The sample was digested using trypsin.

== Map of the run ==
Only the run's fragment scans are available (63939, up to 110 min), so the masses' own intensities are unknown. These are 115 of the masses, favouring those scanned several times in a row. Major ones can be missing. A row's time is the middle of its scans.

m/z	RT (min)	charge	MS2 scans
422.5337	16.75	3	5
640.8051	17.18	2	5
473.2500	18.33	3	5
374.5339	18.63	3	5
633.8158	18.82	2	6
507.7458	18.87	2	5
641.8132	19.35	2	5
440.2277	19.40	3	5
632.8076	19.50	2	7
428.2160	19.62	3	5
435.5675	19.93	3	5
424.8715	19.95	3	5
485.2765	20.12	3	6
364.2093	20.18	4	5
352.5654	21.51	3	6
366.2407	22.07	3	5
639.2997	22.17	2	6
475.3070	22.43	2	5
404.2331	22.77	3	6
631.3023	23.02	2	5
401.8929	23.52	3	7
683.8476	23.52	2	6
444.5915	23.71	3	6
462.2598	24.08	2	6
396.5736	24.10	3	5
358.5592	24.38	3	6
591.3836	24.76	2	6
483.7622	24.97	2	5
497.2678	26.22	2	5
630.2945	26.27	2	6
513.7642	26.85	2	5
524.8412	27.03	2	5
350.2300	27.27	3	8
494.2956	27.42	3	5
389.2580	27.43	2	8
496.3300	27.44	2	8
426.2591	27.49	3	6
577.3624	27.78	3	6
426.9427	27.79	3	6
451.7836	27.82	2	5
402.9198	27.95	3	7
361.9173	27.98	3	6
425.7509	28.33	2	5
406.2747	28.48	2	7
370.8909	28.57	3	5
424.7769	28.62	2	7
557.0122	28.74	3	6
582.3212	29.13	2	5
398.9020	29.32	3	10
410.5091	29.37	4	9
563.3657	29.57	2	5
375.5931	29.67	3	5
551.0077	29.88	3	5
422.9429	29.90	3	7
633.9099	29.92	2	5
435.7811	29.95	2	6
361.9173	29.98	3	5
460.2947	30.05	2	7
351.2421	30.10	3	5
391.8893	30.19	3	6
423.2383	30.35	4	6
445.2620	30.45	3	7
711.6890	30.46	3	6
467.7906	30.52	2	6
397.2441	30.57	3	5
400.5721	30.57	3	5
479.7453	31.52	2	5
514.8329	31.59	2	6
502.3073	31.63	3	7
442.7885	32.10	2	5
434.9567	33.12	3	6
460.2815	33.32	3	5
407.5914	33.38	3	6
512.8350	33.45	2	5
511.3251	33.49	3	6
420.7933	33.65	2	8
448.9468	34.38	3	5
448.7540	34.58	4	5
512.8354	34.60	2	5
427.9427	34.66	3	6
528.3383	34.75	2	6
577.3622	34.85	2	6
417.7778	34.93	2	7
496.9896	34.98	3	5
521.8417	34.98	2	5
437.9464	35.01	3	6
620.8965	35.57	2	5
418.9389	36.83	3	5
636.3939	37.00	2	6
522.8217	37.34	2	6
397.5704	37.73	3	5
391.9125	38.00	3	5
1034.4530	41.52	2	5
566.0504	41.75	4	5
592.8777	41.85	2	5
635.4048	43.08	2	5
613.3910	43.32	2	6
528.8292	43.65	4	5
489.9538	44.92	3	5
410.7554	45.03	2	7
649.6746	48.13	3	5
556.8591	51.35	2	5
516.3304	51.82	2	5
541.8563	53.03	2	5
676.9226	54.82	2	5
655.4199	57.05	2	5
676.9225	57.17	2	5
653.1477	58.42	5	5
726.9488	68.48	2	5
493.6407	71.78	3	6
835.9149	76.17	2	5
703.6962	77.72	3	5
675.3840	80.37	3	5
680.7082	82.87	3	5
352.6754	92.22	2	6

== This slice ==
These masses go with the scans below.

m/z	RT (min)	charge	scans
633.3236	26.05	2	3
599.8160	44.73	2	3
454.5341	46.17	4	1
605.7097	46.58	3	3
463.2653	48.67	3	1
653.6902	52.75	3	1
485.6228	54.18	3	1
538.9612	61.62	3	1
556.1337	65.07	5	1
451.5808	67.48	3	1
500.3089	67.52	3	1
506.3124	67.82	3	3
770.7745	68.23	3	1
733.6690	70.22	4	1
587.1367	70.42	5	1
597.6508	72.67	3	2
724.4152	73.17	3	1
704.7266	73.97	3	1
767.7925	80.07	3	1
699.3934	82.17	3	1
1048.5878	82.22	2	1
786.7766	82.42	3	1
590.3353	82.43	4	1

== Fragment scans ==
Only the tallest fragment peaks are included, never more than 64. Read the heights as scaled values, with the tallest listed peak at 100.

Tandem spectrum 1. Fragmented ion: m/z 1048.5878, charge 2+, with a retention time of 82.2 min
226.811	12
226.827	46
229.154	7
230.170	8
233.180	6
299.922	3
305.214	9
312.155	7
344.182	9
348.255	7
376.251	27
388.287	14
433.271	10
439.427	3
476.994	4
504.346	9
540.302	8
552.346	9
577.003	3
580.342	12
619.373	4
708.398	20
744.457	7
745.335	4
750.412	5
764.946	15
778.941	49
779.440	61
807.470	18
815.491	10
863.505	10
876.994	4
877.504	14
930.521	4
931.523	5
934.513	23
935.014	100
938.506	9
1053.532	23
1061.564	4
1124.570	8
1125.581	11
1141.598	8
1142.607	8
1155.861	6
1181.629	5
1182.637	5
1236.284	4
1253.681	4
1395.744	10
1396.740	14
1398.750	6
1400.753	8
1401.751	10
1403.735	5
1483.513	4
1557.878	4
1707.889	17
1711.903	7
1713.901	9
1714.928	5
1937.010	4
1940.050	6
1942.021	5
ID: (+304.21)-AGFQVMDAK(+304.21)PVDPL
Certainty: near certain, 99%
Not ruled out: n/a
Annotation: 229.154 [y2], 344.182 [y3], 540.302 [y5], 376.251 [b1], 433.271 [b2], 580.342 [b3], 708.398 [b4], 807.470 [b5], 938.506 [b6], 1053.532 [b7], 1124.570 [b8], 778.941 [b9(2+)], 876.994 [b11(2+)], 934.513 [b12(2+)], 750.412 [y11-17(2+)], 348.255 [a1], 552.346 [a3], 312.155 [int. PVD], 619.373 [int. DAK(+304.21)], 744.457 [int. K(+304.21)PVD], 305.214 [cleaved tag], 779.440 [b9(2+) iso1], 1125.581 [b8 iso1]

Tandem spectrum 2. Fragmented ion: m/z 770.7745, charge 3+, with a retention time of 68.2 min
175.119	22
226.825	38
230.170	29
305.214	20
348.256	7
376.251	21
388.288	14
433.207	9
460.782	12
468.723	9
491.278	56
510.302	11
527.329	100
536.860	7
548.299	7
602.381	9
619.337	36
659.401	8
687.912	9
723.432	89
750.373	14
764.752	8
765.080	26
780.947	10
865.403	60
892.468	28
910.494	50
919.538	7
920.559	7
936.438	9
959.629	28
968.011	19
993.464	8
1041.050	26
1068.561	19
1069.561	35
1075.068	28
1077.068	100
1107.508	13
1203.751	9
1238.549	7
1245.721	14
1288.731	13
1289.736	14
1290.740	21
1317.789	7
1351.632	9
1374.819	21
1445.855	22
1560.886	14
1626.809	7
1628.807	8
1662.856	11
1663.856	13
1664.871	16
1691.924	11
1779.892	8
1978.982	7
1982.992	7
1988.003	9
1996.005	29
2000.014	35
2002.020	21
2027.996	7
ID: (+304.21)-GVSFQELPIDGNAAK(+304.21)R
Certainty: toss-up, 60%
Not ruled out: n/a
Annotation: 175.119 [y1], 920.559 [y6], 460.782 [y6(2+)], 1245.721 [y9], 305.214 [cleaved tag]
Likely co-fragmented peptide: (+304.21)-ADGAMDAGNMLK(+304.21)PALAR/3 at m/z 770.76, with 491.278 [b2], 527.329 [y5], 548.299 [b3], 619.337 [b4], 750.373 [b5], 865.403 [b6], 936.438 [b7], 959.629 [y6], 993.464 [b8], 1107.508 [b9], 1203.751 [y8], 1238.549 [b10], 1351.632 [b11], 1374.819 [y10], 1445.855 [y11], 1560.886 [y12], 1691.924 [y13]

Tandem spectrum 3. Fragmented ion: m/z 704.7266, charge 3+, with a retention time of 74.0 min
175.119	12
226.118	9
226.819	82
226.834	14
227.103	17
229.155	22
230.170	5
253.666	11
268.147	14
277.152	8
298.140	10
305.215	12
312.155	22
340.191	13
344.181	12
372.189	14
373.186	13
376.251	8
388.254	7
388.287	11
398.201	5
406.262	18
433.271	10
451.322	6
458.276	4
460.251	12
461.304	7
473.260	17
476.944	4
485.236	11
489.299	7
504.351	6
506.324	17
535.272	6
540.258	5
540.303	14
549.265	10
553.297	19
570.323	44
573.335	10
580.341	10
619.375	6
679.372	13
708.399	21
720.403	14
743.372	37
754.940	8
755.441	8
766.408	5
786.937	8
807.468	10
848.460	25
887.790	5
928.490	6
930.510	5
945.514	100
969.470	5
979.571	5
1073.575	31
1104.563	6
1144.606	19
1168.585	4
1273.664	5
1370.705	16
Compared with scan 1, the neutral mass is about 16.00 Da heavier. The peaks in common include scan 1's b1, b2, b3, b4, b5, y2, y3 and y5. Moved by the same mass, divided by the ion's charge: that scan's b9(2+) to 786.937.
ID: (+304.21)-AGFQVM(+15.99)DAK(+304.21)PVDPL
Certainty: very likely, 90%
Not ruled out: n/a
Annotation: 229.155 [y2], 344.181 [y3], 540.303 [y5], 376.251 [b1], 433.271 [b2], 580.341 [b3], 708.399 [b4], 807.468 [b5], 786.937 [b9(2+)], 305.215 [cleaved tag]

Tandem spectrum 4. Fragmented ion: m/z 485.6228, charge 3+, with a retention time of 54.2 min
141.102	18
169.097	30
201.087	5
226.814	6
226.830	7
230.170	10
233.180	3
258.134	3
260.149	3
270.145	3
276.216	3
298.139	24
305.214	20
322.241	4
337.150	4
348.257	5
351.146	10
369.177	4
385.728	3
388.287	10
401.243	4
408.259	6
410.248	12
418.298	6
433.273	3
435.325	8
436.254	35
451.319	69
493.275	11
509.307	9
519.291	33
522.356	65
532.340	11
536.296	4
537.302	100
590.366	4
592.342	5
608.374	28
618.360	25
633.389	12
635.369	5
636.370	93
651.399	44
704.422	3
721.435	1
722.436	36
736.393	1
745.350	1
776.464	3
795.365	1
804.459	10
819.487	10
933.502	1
ID: (+304.21)-MTVPAEAK(+304.21)
Certainty: near certain, 99%
Not ruled out: n/a
Annotation: 451.319 [y1], 522.356 [y2], 651.399 [y3], 722.436 [y4], 819.487 [y5], 410.248 [y5(2+)], 436.254 [b1], 537.302 [b2], 636.370 [b3], 804.459 [b5], 933.502 [b6], 633.389 [y3-18], 704.422 [y4-18], 401.243 [y5-18(2+)], 519.291 [b2-18], 618.360 [b3-18], 408.259 [a1], 509.307 [a2], 608.374 [a3], 776.464 [a5], 141.102 [int. PA-28], 169.097 [int. PA], 201.087 [int. AE], 298.139 [int. PAE], 369.177 [int. PAEA], 305.214 [cleaved tag]

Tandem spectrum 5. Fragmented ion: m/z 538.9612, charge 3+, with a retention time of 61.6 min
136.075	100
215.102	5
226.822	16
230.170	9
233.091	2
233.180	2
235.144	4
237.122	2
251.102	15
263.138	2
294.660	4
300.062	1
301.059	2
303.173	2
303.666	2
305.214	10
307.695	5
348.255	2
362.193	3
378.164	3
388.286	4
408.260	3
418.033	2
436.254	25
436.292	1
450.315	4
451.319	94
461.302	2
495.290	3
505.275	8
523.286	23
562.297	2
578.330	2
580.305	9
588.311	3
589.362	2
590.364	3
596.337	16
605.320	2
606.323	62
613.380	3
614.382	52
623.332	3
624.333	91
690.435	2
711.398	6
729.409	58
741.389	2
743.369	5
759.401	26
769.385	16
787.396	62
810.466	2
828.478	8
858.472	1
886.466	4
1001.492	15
ID: (+304.21)-MSTYVDYK(+304.21)
Certainty: near certain, 99%
Not ruled out: n/a
Annotation: 451.319 [y1], 614.382 [y2], 307.695 [y2(2+)], 729.409 [y3], 828.478 [y4], 436.254 [b1], 523.286 [b2], 624.333 [b3], 787.396 [b4], 886.466 [b5], 1001.492 [b6], 711.398 [y3-18], 810.466 [y4-18], 505.275 [b2-18], 606.323 [b3-18], 769.385 [b4-18], 408.260 [a1], 495.290 [a2], 596.337 [a3], 759.401 [a4], 858.472 [a5], 215.102 [int. VD], 235.144 [int. YV-28], 263.138 [int. YV], 378.164 [int. YVD], 136.075 [imm Y], 305.214 [cleaved tag]

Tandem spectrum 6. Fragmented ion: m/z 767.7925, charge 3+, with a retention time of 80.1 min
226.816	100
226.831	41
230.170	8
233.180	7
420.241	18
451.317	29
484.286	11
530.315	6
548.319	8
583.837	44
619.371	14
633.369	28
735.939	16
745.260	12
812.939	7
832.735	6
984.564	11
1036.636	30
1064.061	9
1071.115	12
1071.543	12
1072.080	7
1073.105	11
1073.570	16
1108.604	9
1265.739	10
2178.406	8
ID: (+304.21)-N(+0.98)K(+304.21)DQAVPFDLIK(+304.21)
Certainty: near certain, 99%
Not ruled out: n/a
Annotation: 451.317 [y1], 1036.636 [y6], 420.241 [b1], 484.286 [b3(2+)], 548.319 [b4(2+)], 583.837 [b5(2+)], 1265.739 [b6], 633.369 [b6(2+)], 812.939 [b9(2+)]

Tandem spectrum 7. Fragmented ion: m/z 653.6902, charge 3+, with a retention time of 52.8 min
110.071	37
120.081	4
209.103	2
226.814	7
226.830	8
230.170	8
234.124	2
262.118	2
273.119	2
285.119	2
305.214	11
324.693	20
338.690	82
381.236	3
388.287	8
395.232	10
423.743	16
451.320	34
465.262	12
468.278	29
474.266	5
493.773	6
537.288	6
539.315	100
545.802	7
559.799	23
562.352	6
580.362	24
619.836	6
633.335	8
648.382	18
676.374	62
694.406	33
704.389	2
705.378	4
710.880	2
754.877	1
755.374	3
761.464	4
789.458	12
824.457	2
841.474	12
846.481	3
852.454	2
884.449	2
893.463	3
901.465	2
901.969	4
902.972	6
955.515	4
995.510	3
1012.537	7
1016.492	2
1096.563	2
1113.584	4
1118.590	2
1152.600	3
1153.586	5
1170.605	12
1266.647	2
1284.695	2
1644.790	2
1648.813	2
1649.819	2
ID: (+304.21)-YAHIGTGNFNEK(+304.21)
Certainty: near certain, 99%
Not ruled out: n/a
Annotation: 451.320 [y1], 580.362 [y2], 694.406 [y3], 841.474 [y4], 955.515 [y5], 1012.537 [y6], 1113.584 [y7], 1170.605 [y8], 710.880 [y10(2+)], 468.278 [b1], 539.315 [b2], 676.374 [b3], 338.690 [b3(2+)], 789.458 [b4], 395.232 [b4(2+)], 846.481 [b5], 423.743 [b5(2+)], 474.266 [b6(2+)], 1118.590 [b8], 559.799 [b8(2+)], 633.335 [b9(2+)], 754.877 [b11(2+)], 562.352 [y2-18], 995.510 [y6-17], 1096.563 [y7-17], 1152.600 [y8-18], 1153.586 [y8-17], 465.262 [b6-18(2+)], 493.773 [b7-18(2+)], 648.382 [a3], 761.464 [a4], 209.103 [int. AH], 234.124 [int. NF-28], 262.118 [int. NF], 273.119 [int. TGN], 110.071 [imm H], 120.081 [imm F], 305.214 [cleaved tag]

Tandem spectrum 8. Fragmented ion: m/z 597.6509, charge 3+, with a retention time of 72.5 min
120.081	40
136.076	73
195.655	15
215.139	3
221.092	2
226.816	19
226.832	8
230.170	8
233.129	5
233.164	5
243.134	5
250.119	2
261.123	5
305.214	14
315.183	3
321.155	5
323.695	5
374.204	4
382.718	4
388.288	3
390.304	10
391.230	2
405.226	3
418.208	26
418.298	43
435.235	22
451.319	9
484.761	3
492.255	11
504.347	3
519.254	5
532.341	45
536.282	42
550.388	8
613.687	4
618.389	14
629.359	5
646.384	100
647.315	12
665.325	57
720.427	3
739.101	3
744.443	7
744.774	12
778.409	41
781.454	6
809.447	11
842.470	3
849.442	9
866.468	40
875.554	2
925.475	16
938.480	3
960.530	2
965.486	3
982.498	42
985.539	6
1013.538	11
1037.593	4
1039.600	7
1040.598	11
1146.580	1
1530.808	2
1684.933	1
ID: (+304.21)-INNYGFIETPYR
Certainty: near certain, 99%
Not ruled out: n/a
Annotation: 435.235 [y3], 536.282 [y4], 665.325 [y5], 778.409 [y6], 925.475 [y7], 982.498 [y8], 418.298 [b1], 532.341 [b2], 646.384 [b3], 809.447 [b4], 866.468 [b5], 1013.538 [b6], 321.155 [y2-17], 418.208 [y3-17], 519.254 [y4-17], 647.315 [y5-18], 629.359 [b3-17], 849.442 [b5-17], 390.304 [a1], 504.347 [a2], 618.389 [a3], 781.454 [a4], 985.539 [a6], 215.139 [int. IE-28], 221.092 [int. YG], 233.129 [int. PY-28], 243.134 [int. IE], 261.123 [int. PY], 120.081 [imm F], 136.076 [imm Y], 305.214 [cleaved tag]

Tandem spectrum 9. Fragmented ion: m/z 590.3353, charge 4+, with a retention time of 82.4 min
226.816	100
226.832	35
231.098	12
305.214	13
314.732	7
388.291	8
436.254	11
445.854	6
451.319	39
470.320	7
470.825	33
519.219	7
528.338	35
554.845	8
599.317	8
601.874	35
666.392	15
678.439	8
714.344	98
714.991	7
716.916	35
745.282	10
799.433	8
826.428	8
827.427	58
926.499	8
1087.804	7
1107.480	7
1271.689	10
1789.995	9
ID: (+304.21)-MYDIVTEFN(+0.98)GK(+304.21)K(+304.21)
Certainty: near certain, 99%
Not ruled out: n/a
Annotation: 451.319 [y1], 470.825 [y3(2+)], 528.338 [y4(2+)], 601.874 [y5(2+)], 666.392 [y6(2+)], 716.916 [y7(2+)], 436.254 [b1], 599.317 [b2], 714.344 [b3], 827.427 [b4], 926.499 [b5], 799.433 [a4], 231.098 [int. TE], 305.214 [cleaved tag]

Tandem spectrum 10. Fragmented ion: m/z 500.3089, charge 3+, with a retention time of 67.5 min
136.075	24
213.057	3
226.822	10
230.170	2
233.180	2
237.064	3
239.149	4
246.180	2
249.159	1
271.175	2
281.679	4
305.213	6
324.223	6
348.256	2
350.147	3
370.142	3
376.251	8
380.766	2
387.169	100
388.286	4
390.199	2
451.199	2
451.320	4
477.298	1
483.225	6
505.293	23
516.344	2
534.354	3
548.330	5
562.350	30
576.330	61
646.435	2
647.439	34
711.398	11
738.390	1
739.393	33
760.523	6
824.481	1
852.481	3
ID: (+304.21)-AEAYILT(-18.01)K(+304.21)
Certainty: very likely, 90%
Not ruled out: n/a
Annotation: 451.320 [y1], 534.354 [y2], 647.439 [y3], 324.223 [y3(2+)], 760.523 [y4], 380.766 [y4(2+)], 376.251 [b1], 505.293 [b2], 576.330 [b3], 739.393 [b4], 852.481 [b5], 516.344 [y2-18], 348.256 [a1], 477.298 [a2], 548.330 [a3], 711.398 [a4], 824.481 [a5], 136.075 [imm Y], 305.213 [cleaved tag]

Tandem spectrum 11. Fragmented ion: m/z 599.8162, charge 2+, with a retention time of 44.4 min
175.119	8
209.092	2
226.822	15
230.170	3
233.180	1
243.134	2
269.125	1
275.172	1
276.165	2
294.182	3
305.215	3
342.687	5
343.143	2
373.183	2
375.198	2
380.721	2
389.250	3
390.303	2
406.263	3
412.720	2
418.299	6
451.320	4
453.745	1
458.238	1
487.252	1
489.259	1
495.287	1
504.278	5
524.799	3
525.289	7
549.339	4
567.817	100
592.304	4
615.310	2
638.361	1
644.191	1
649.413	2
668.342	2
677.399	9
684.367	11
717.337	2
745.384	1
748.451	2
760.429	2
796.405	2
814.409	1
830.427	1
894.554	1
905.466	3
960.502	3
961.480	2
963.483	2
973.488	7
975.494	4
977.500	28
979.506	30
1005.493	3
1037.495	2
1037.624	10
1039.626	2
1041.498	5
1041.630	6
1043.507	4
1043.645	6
ID: (+304.21)-LMQM(+15.99)AER
Certainty: very likely, 90%
Not ruled out: n/a
Annotation: 175.119 [y1], 375.198 [y3], 418.299 [b1], 549.339 [b2], 677.399 [b3], 458.238 [y4-64], 717.337 [y6-64], 390.303 [a1], 567.817 [precursor-64(2+)], 305.215 [cleaved tag]

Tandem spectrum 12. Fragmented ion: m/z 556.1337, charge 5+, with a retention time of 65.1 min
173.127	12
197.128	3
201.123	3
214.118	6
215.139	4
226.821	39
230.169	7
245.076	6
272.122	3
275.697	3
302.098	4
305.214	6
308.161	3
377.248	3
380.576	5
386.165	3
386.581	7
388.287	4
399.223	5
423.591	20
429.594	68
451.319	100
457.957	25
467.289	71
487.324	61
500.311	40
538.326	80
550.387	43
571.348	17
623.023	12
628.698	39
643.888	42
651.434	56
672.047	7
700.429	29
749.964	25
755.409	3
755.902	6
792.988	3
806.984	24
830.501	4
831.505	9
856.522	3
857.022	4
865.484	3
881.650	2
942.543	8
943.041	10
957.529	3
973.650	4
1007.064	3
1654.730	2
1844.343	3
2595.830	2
ID: (+304.21)-VK(+304.21)HPSEIVNVGDEITVK(+304.21)
Certainty: near certain, 99%
Not ruled out: n/a
Annotation: 451.319 [y1], 550.387 [y2], 275.697 [y2(2+)], 651.434 [y3], 973.650 [b3], 487.324 [b3(2+)], 386.581 [b5(3+)], 643.888 [b6(2+)], 429.594 [b6(3+)], 700.429 [b7(2+)], 467.289 [b7(3+)], 749.964 [b8(2+)], 500.311 [b8(3+)], 806.984 [b9(2+)], 538.326 [b9(3+)], 856.522 [b10(2+)], 571.348 [b10(3+)], 942.543 [b12(2+)], 628.698 [b12(3+)], 1007.064 [b13(2+)], 173.127 [int. TV-28], 197.128 [int. IT-18], 201.123 [int. TV], 214.118 [int. VN], 215.139 [int. IT], 245.076 [int. DE], 272.122 [int. VGD], 302.098 [int. GDE], 386.165 [int. NVGD], 305.214 [cleaved tag], 857.022 [b10(2+) iso1], 943.041 [b12(2+) iso1]

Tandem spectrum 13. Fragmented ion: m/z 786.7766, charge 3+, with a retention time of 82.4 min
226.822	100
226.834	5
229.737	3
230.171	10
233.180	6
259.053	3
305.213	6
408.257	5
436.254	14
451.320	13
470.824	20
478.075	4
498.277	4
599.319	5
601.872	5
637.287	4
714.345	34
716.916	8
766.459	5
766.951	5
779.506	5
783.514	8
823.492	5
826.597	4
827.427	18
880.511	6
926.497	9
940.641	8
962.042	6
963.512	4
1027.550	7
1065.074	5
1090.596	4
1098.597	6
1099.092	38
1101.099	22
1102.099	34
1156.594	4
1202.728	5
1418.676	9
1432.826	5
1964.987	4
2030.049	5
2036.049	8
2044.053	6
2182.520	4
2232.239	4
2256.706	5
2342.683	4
The same neutral mass as scan 9, at another charge and at about the same time. Shared peaks include that scan's b2, b3, b4, b5, y1, y3(2+), y5(2+) and y7(2+).
ID: (+304.21)-MYDIVTEFN(+0.98)GK(+304.21)K(+304.21)
Certainty: near certain, 98%
Not ruled out: n/a
Annotation: 451.320 [y1], 940.641 [y3], 470.824 [y3(2+)], 1202.728 [y5], 601.872 [y5(2+)], 1432.826 [y7], 716.916 [y7(2+)], 766.459 [y8(2+)], 880.511 [y10(2+)], 962.042 [y11(2+)], 436.254 [b1], 599.319 [b2], 714.345 [b3], 827.427 [b4], 926.497 [b5], 1027.550 [b6], 1156.594 [b7], 1418.676 [b9], 408.257 [a1], 305.213 [cleaved tag]

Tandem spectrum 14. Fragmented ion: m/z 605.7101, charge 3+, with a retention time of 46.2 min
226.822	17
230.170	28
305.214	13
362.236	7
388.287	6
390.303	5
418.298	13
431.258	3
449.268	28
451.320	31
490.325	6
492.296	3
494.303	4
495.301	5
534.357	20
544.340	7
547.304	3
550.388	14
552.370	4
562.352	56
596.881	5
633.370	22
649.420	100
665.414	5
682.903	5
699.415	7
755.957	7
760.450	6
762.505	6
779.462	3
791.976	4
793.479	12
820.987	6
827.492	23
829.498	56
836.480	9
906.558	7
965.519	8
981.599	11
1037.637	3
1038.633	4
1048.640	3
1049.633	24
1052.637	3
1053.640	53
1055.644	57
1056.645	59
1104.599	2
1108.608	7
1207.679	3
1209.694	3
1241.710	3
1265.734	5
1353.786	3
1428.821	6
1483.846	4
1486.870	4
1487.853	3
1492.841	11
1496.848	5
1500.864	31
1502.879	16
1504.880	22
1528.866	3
ID: (+304.21)-IK(+304.21)EGNDVK(+304.21)
Certainty: very likely, 90%
Not ruled out: n/a
Annotation: 451.320 [y1], 550.388 [y2], 665.414 [y3], 779.462 [y4], 836.480 [y5], 965.519 [y6], 699.415 [y7(2+)], 418.298 [b1], 490.325 [b3(2+)], 1265.734 [b6], 633.370 [b6(2+)], 682.903 [b7(2+)], 390.303 [a1], 305.214 [cleaved tag]

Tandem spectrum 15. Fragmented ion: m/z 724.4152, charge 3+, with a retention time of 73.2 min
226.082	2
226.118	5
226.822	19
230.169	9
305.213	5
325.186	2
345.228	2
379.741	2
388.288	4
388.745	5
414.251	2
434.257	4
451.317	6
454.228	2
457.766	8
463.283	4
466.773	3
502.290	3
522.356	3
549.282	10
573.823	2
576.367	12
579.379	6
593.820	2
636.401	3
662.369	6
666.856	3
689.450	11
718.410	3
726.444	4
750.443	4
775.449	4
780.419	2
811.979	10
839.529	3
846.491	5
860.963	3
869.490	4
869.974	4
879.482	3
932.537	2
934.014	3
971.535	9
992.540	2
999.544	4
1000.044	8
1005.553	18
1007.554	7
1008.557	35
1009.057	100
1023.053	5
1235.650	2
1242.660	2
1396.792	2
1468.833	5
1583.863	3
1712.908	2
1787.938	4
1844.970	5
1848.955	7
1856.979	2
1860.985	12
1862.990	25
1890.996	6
ID: (+304.21)-EDLLASGRGELFGAK(+304.21)
Certainty: near certain, 99%
Not ruled out: n/a
Annotation: 451.317 [y1], 522.356 [y2], 579.379 [y3], 726.444 [y4], 839.529 [y5], 1396.792 [y11], 811.979 [y13(2+)], 869.490 [y14(2+)], 434.257 [b1], 549.282 [b2], 662.369 [b3], 775.449 [b4], 846.491 [b5], 573.823 [b8(2+)], 666.856 [b10(2+)], 860.963 [b14(2+)], 1008.557 [y7-17], 593.820 [b9-17(2+)], 718.410 [precursor-18(3+)], 305.213 [cleaved tag]
Likely co-fragmented peptide: (+304.21)-TGLLSSSAASGVPQVENLENK(+304.21)GQ/4 at m/z 724.40, with 463.283 [b2], 576.367 [b3], 636.401 [y3], 689.450 [b4], 750.443 [y4], 879.482 [y5], 1235.650 [y8]

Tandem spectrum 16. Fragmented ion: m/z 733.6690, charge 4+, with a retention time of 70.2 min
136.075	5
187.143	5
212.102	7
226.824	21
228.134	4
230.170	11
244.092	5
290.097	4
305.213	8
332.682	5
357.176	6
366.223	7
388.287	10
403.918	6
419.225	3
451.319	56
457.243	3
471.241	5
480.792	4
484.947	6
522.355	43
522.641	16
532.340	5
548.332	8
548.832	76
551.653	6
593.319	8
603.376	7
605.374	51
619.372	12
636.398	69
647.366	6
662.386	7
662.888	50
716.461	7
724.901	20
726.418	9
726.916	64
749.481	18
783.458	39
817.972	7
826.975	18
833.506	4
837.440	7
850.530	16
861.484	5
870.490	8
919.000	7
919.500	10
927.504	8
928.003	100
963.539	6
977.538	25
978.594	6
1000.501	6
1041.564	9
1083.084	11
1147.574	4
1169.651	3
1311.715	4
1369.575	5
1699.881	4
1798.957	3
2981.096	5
ID: (+304.21)-SSNAK(+304.21)IDQLSSDVQTLNAK(+304.21)
Certainty: near certain, 99%
Not ruled out: n/a
Annotation: 451.319 [y1], 522.355 [y2], 636.398 [y3], 749.481 [y4], 850.530 [y5], 978.594 [y6], 593.319 [b3], 548.832 [b5(2+)], 605.374 [b6(2+)], 662.888 [b7(2+)], 726.916 [b8(2+)], 783.458 [b9(2+)], 826.975 [b10(2+)], 870.490 [b11(2+)], 928.003 [b12(2+)], 977.538 [b13(2+)], 1041.564 [b14(2+)], 619.372 [y3-17], 833.506 [y5-17], 480.792 [y6-18(2+)], 817.972 [b10-18(2+)], 861.484 [b11-18(2+)], 919.000 [b12-18(2+)], 1083.084 [b15-18(2+)], 228.134 [int. VQ], 244.092 [int. DQ], 290.097 [int. SSD], 357.176 [int. IDQ], 305.213 [cleaved tag], 919.500 [b12-18(2+) iso1]

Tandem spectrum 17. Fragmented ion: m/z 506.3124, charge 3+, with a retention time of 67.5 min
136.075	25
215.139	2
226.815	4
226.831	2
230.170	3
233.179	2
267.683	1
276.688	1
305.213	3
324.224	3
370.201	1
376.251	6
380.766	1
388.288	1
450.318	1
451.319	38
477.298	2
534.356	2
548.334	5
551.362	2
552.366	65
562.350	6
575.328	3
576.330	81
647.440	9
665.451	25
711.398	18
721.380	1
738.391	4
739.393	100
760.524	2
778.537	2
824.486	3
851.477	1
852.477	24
Compared with scan 10, this peptide measures about 18.01 Da heavier. The peaks in common include that scan's b1, b3, b4, b5 and y1. Shifted by that mass: scan 10's y2 to 552.366, y3 to 665.451, y4 to 778.537.
ID: (+304.21)-AEAYILTK(+304.21)
Certainty: near certain, 99%
Not ruled out: n/a
Annotation: 451.319 [y1], 552.366 [y2], 276.688 [y2(2+)], 665.451 [y3], 778.537 [y4], 376.251 [b1], 576.330 [b3], 739.393 [b4], 852.477 [b5], 534.356 [y2-18], 267.683 [y2-18(2+)], 647.440 [y3-18], 324.224 [y3-18(2+)], 760.524 [y4-18], 380.766 [y4-18(2+)], 721.380 [b4-18], 477.298 [a2], 548.334 [a3], 711.398 [a4], 824.486 [a5], 215.139 [int. LT], 136.075 [imm Y], 305.213 [cleaved tag]

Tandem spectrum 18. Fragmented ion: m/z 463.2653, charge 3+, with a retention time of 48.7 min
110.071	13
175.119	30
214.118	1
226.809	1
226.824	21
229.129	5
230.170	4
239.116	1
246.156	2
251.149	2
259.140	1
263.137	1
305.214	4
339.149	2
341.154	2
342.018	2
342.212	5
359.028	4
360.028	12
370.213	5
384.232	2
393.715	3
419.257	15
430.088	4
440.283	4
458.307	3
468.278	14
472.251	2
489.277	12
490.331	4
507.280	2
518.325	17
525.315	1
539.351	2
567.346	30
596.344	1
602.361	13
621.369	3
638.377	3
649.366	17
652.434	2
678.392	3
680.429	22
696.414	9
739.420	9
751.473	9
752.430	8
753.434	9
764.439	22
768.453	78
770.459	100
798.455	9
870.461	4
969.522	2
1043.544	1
ID: (+304.21)-NVMHINVTR
Certainty: near certain, 99%
Not ruled out: n/a
Annotation: 175.119 [y1], 489.277 [y4], 602.361 [y5], 739.420 [y6], 370.213 [y6(2+)], 870.461 [y7], 969.522 [y8], 419.257 [b1], 518.325 [b2], 649.366 [b3], 393.715 [b4(2+)], 507.280 [b6(2+)], 259.140 [y2-17], 472.251 [y4-17], 490.331 [a2], 621.369 [a3], 110.071 [imm H], 305.214 [cleaved tag]

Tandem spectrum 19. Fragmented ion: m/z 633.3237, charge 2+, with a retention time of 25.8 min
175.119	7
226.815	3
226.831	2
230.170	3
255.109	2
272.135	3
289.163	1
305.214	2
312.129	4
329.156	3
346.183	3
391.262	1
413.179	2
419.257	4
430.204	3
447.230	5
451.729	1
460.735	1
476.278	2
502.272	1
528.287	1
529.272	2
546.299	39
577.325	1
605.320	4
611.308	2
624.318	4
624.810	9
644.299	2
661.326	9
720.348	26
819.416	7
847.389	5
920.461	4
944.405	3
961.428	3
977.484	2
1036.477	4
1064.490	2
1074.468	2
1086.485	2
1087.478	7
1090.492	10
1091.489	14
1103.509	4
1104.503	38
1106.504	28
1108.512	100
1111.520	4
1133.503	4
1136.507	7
ID: (+304.21)-NGEDVTGNR
Certainty: near certain, 99%
Not ruled out: n/a
Annotation: 175.119 [y1], 289.163 [y2], 346.183 [y3], 447.230 [y4], 546.299 [y5], 661.326 [y6], 847.389 [y8], 419.257 [b1], 476.278 [b2], 605.320 [b3], 720.348 [b4], 819.416 [b5], 920.461 [b6], 977.484 [b7], 272.135 [y2-17], 329.156 [y3-17], 430.204 [y4-17], 528.287 [y5-18], 529.272 [y5-17], 644.299 [y6-17], 391.262 [a1], 577.325 [a3], 624.318 [precursor-18(2+)], 624.810 [precursor-17(2+)], 305.214 [cleaved tag]

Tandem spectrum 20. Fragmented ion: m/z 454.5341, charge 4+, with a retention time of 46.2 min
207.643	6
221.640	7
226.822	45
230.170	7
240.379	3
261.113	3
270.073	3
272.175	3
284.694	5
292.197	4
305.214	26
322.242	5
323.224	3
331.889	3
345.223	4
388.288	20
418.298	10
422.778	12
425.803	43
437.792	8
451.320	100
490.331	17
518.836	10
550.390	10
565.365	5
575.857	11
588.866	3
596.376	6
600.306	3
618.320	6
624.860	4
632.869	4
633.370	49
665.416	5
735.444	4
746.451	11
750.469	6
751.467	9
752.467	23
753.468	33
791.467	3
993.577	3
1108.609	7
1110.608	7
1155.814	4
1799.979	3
The same neutral mass as scan 14, at another charge and at about the same time. The peaks in common include that scan's b1, b6(2+), y1, y2 and y3.
ID: (+304.21)-IK(+304.21)EGNDVK(+304.21)
Certainty: near certain, 99%
Not ruled out: n/a
Annotation: 451.320 [y1], 550.390 [y2], 665.416 [y3], 418.298 [b1], 425.803 [b2(2+)], 518.836 [b4(2+)], 575.857 [b5(2+)], 633.370 [b6(2+)], 624.860 [b6-17(2+)], 305.214 [cleaved tag]

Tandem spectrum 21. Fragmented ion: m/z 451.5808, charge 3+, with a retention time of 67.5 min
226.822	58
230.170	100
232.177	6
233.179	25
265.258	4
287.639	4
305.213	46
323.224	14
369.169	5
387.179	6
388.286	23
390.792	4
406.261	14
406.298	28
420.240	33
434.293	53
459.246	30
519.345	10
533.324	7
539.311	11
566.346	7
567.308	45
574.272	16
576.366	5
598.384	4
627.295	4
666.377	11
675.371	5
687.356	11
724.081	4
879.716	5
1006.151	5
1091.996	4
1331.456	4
ID: (+304.21)-DFVLDHFR
Certainty: near certain, 99%
Not ruled out: n/a
Annotation: 459.246 [y3], 574.272 [y4], 287.639 [y4(2+)], 687.356 [y5], 420.240 [b1], 567.308 [b2], 666.377 [b3], 539.311 [a2], 305.213 [cleaved tag]

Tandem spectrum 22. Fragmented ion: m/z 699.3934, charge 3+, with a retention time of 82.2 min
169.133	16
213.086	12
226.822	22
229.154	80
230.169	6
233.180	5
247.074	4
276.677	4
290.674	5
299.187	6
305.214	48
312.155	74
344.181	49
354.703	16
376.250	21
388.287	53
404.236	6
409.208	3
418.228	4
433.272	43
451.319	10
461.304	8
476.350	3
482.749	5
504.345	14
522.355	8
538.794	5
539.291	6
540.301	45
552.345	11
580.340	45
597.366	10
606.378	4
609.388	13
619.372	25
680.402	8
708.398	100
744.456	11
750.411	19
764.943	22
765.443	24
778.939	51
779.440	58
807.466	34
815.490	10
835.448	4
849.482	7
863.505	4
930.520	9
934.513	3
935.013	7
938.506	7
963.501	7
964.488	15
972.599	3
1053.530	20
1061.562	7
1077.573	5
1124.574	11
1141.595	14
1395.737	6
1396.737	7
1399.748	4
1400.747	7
Same neutral mass as scan 1, at another charge and at about the same time. The peaks in common include scan 1's b6, b7, b8, b9(2+), b12(2+), y2, y3 and y5.
ID: (+304.21)-AGFQVMDAK(+304.21)PVDPL
Certainty: near certain, 99%
Not ruled out: n/a
Annotation: 229.154 [y2], 344.181 [y3], 540.301 [y5], 972.599 [y6], 376.250 [b1], 433.272 [b2], 580.340 [b3], 708.398 [b4], 807.466 [b5], 938.506 [b6], 1053.530 [b7], 1124.574 [b8], 778.939 [b9(2+)], 934.513 [b12(2+)], 750.411 [y11-17(2+)], 552.345 [a3], 680.402 [a4], 213.086 [int. DP], 247.074 [int. MD], 312.155 [int. PVD], 409.208 [int. PVDP], 476.350 [int. AK(+304.21)-28], 504.345 [int. AK(+304.21)], 619.372 [int. DAK(+304.21)], 744.456 [int. K(+304.21)PVD], 305.214 [cleaved tag], 779.440 [b9(2+) iso1], 935.013 [b12(2+) iso1]
Likely co-fragmented peptide: (+304.21)-SLTNDQIVEALSAK(+304.21)/3 at m/z 699.74, with 451.319 [y1], 522.355 [y2], 606.378 [b3], 609.388 [y3], 835.448 [b5], 963.501 [b6]

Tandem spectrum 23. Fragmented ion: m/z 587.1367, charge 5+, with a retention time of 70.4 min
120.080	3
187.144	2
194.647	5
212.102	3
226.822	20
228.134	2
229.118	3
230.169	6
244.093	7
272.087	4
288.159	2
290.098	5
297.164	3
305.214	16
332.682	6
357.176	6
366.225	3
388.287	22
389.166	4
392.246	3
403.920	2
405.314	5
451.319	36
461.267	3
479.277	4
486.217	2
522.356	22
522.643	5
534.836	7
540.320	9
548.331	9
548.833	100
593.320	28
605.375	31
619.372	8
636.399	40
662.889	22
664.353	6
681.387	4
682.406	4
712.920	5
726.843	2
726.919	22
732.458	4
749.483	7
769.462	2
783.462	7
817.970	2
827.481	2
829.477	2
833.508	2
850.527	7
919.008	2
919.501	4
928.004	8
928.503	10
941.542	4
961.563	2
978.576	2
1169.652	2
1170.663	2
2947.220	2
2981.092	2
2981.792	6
Same neutral mass as scan 16, in a different charge state and at about the same time. Shared peaks include scan 16's b8(2+), b9(2+), b12(2+), y1, y2, y3, y4 and y5.
ID: (+304.21)-SSNAK(+304.21)IDQLSSDVQTLNAK(+304.21)
Certainty: near certain, 99%
Not ruled out: n/a
Annotation: 451.319 [y1], 522.356 [y2], 636.399 [y3], 749.483 [y4], 850.527 [y5], 392.246 [b1], 479.277 [b2], 593.320 [b3], 664.353 [b4], 548.833 [b5(2+)], 605.375 [b6(2+)], 662.889 [b7(2+)], 726.919 [b8(2+)], 783.462 [b9(2+)], 928.004 [b12(2+)], 619.372 [y3-17], 732.458 [y4-17], 833.508 [y5-17], 961.563 [y6-17], 461.267 [b2-18], 540.320 [b5-17(2+)], 817.970 [b10-18(2+)], 228.134 [int. VQ], 229.118 [int. ID], 244.093 [int. DQ], 272.087 [int. SSD-18], 290.098 [int. SSD], 357.176 [int. IDQ], 389.166 [int. SSDV], 305.214 [cleaved tag], 928.503 [b12(2+) iso1]

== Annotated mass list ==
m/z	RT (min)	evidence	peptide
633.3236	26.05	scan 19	(+304.21)-NGEDVTGNR
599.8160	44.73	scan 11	(+304.21)-LMQM(+15.99)AER
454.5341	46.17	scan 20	(+304.21)-IK(+304.21)EGNDVK(+304.21)
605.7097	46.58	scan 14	(+304.21)-IK(+304.21)EGNDVK(+304.21)
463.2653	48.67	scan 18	(+304.21)-NVMHINVTR
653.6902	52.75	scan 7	(+304.21)-YAHIGTGNFNEK(+304.21)
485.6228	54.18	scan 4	(+304.21)-MTVPAEAK(+304.21)
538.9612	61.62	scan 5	(+304.21)-MSTYVDYK(+304.21)
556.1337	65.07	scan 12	(+304.21)-VK(+304.21)HPSEIVNVGDEITVK(+304.21)
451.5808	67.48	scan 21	(+304.21)-DFVLDHFR
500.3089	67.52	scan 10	(+304.21)-AEAYILT(-18.01)K(+304.21)
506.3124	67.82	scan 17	(+304.21)-AEAYILTK(+304.21)
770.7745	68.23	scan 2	(+304.21)-GVSFQELPIDGNAAK(+304.21)R (uncertain)
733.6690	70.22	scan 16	(+304.21)-SSNAK(+304.21)IDQLSSDVQTLNAK(+304.21)
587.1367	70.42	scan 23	(+304.21)-SSNAK(+304.21)IDQLSSDVQTLNAK(+304.21)
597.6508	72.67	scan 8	(+304.21)-INNYGFIETPYR
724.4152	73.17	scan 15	(+304.21)-EDLLASGRGELFGAK(+304.21)
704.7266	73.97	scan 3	(+304.21)-AGFQVM(+15.99)DAK(+304.21)PVDPL
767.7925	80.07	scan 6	(+304.21)-N(+0.98)K(+304.21)DQAVPFDLIK(+304.21)
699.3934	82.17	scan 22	(+304.21)-AGFQVMDAK(+304.21)PVDPL
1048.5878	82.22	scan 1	(+304.21)-AGFQVMDAK(+304.21)PVDPL
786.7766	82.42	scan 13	(+304.21)-MYDIVTEFN(+0.98)GK(+304.21)K(+304.21)
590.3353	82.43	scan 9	(+304.21)-MYDIVTEFN(+0.98)GK(+304.21)K(+304.21)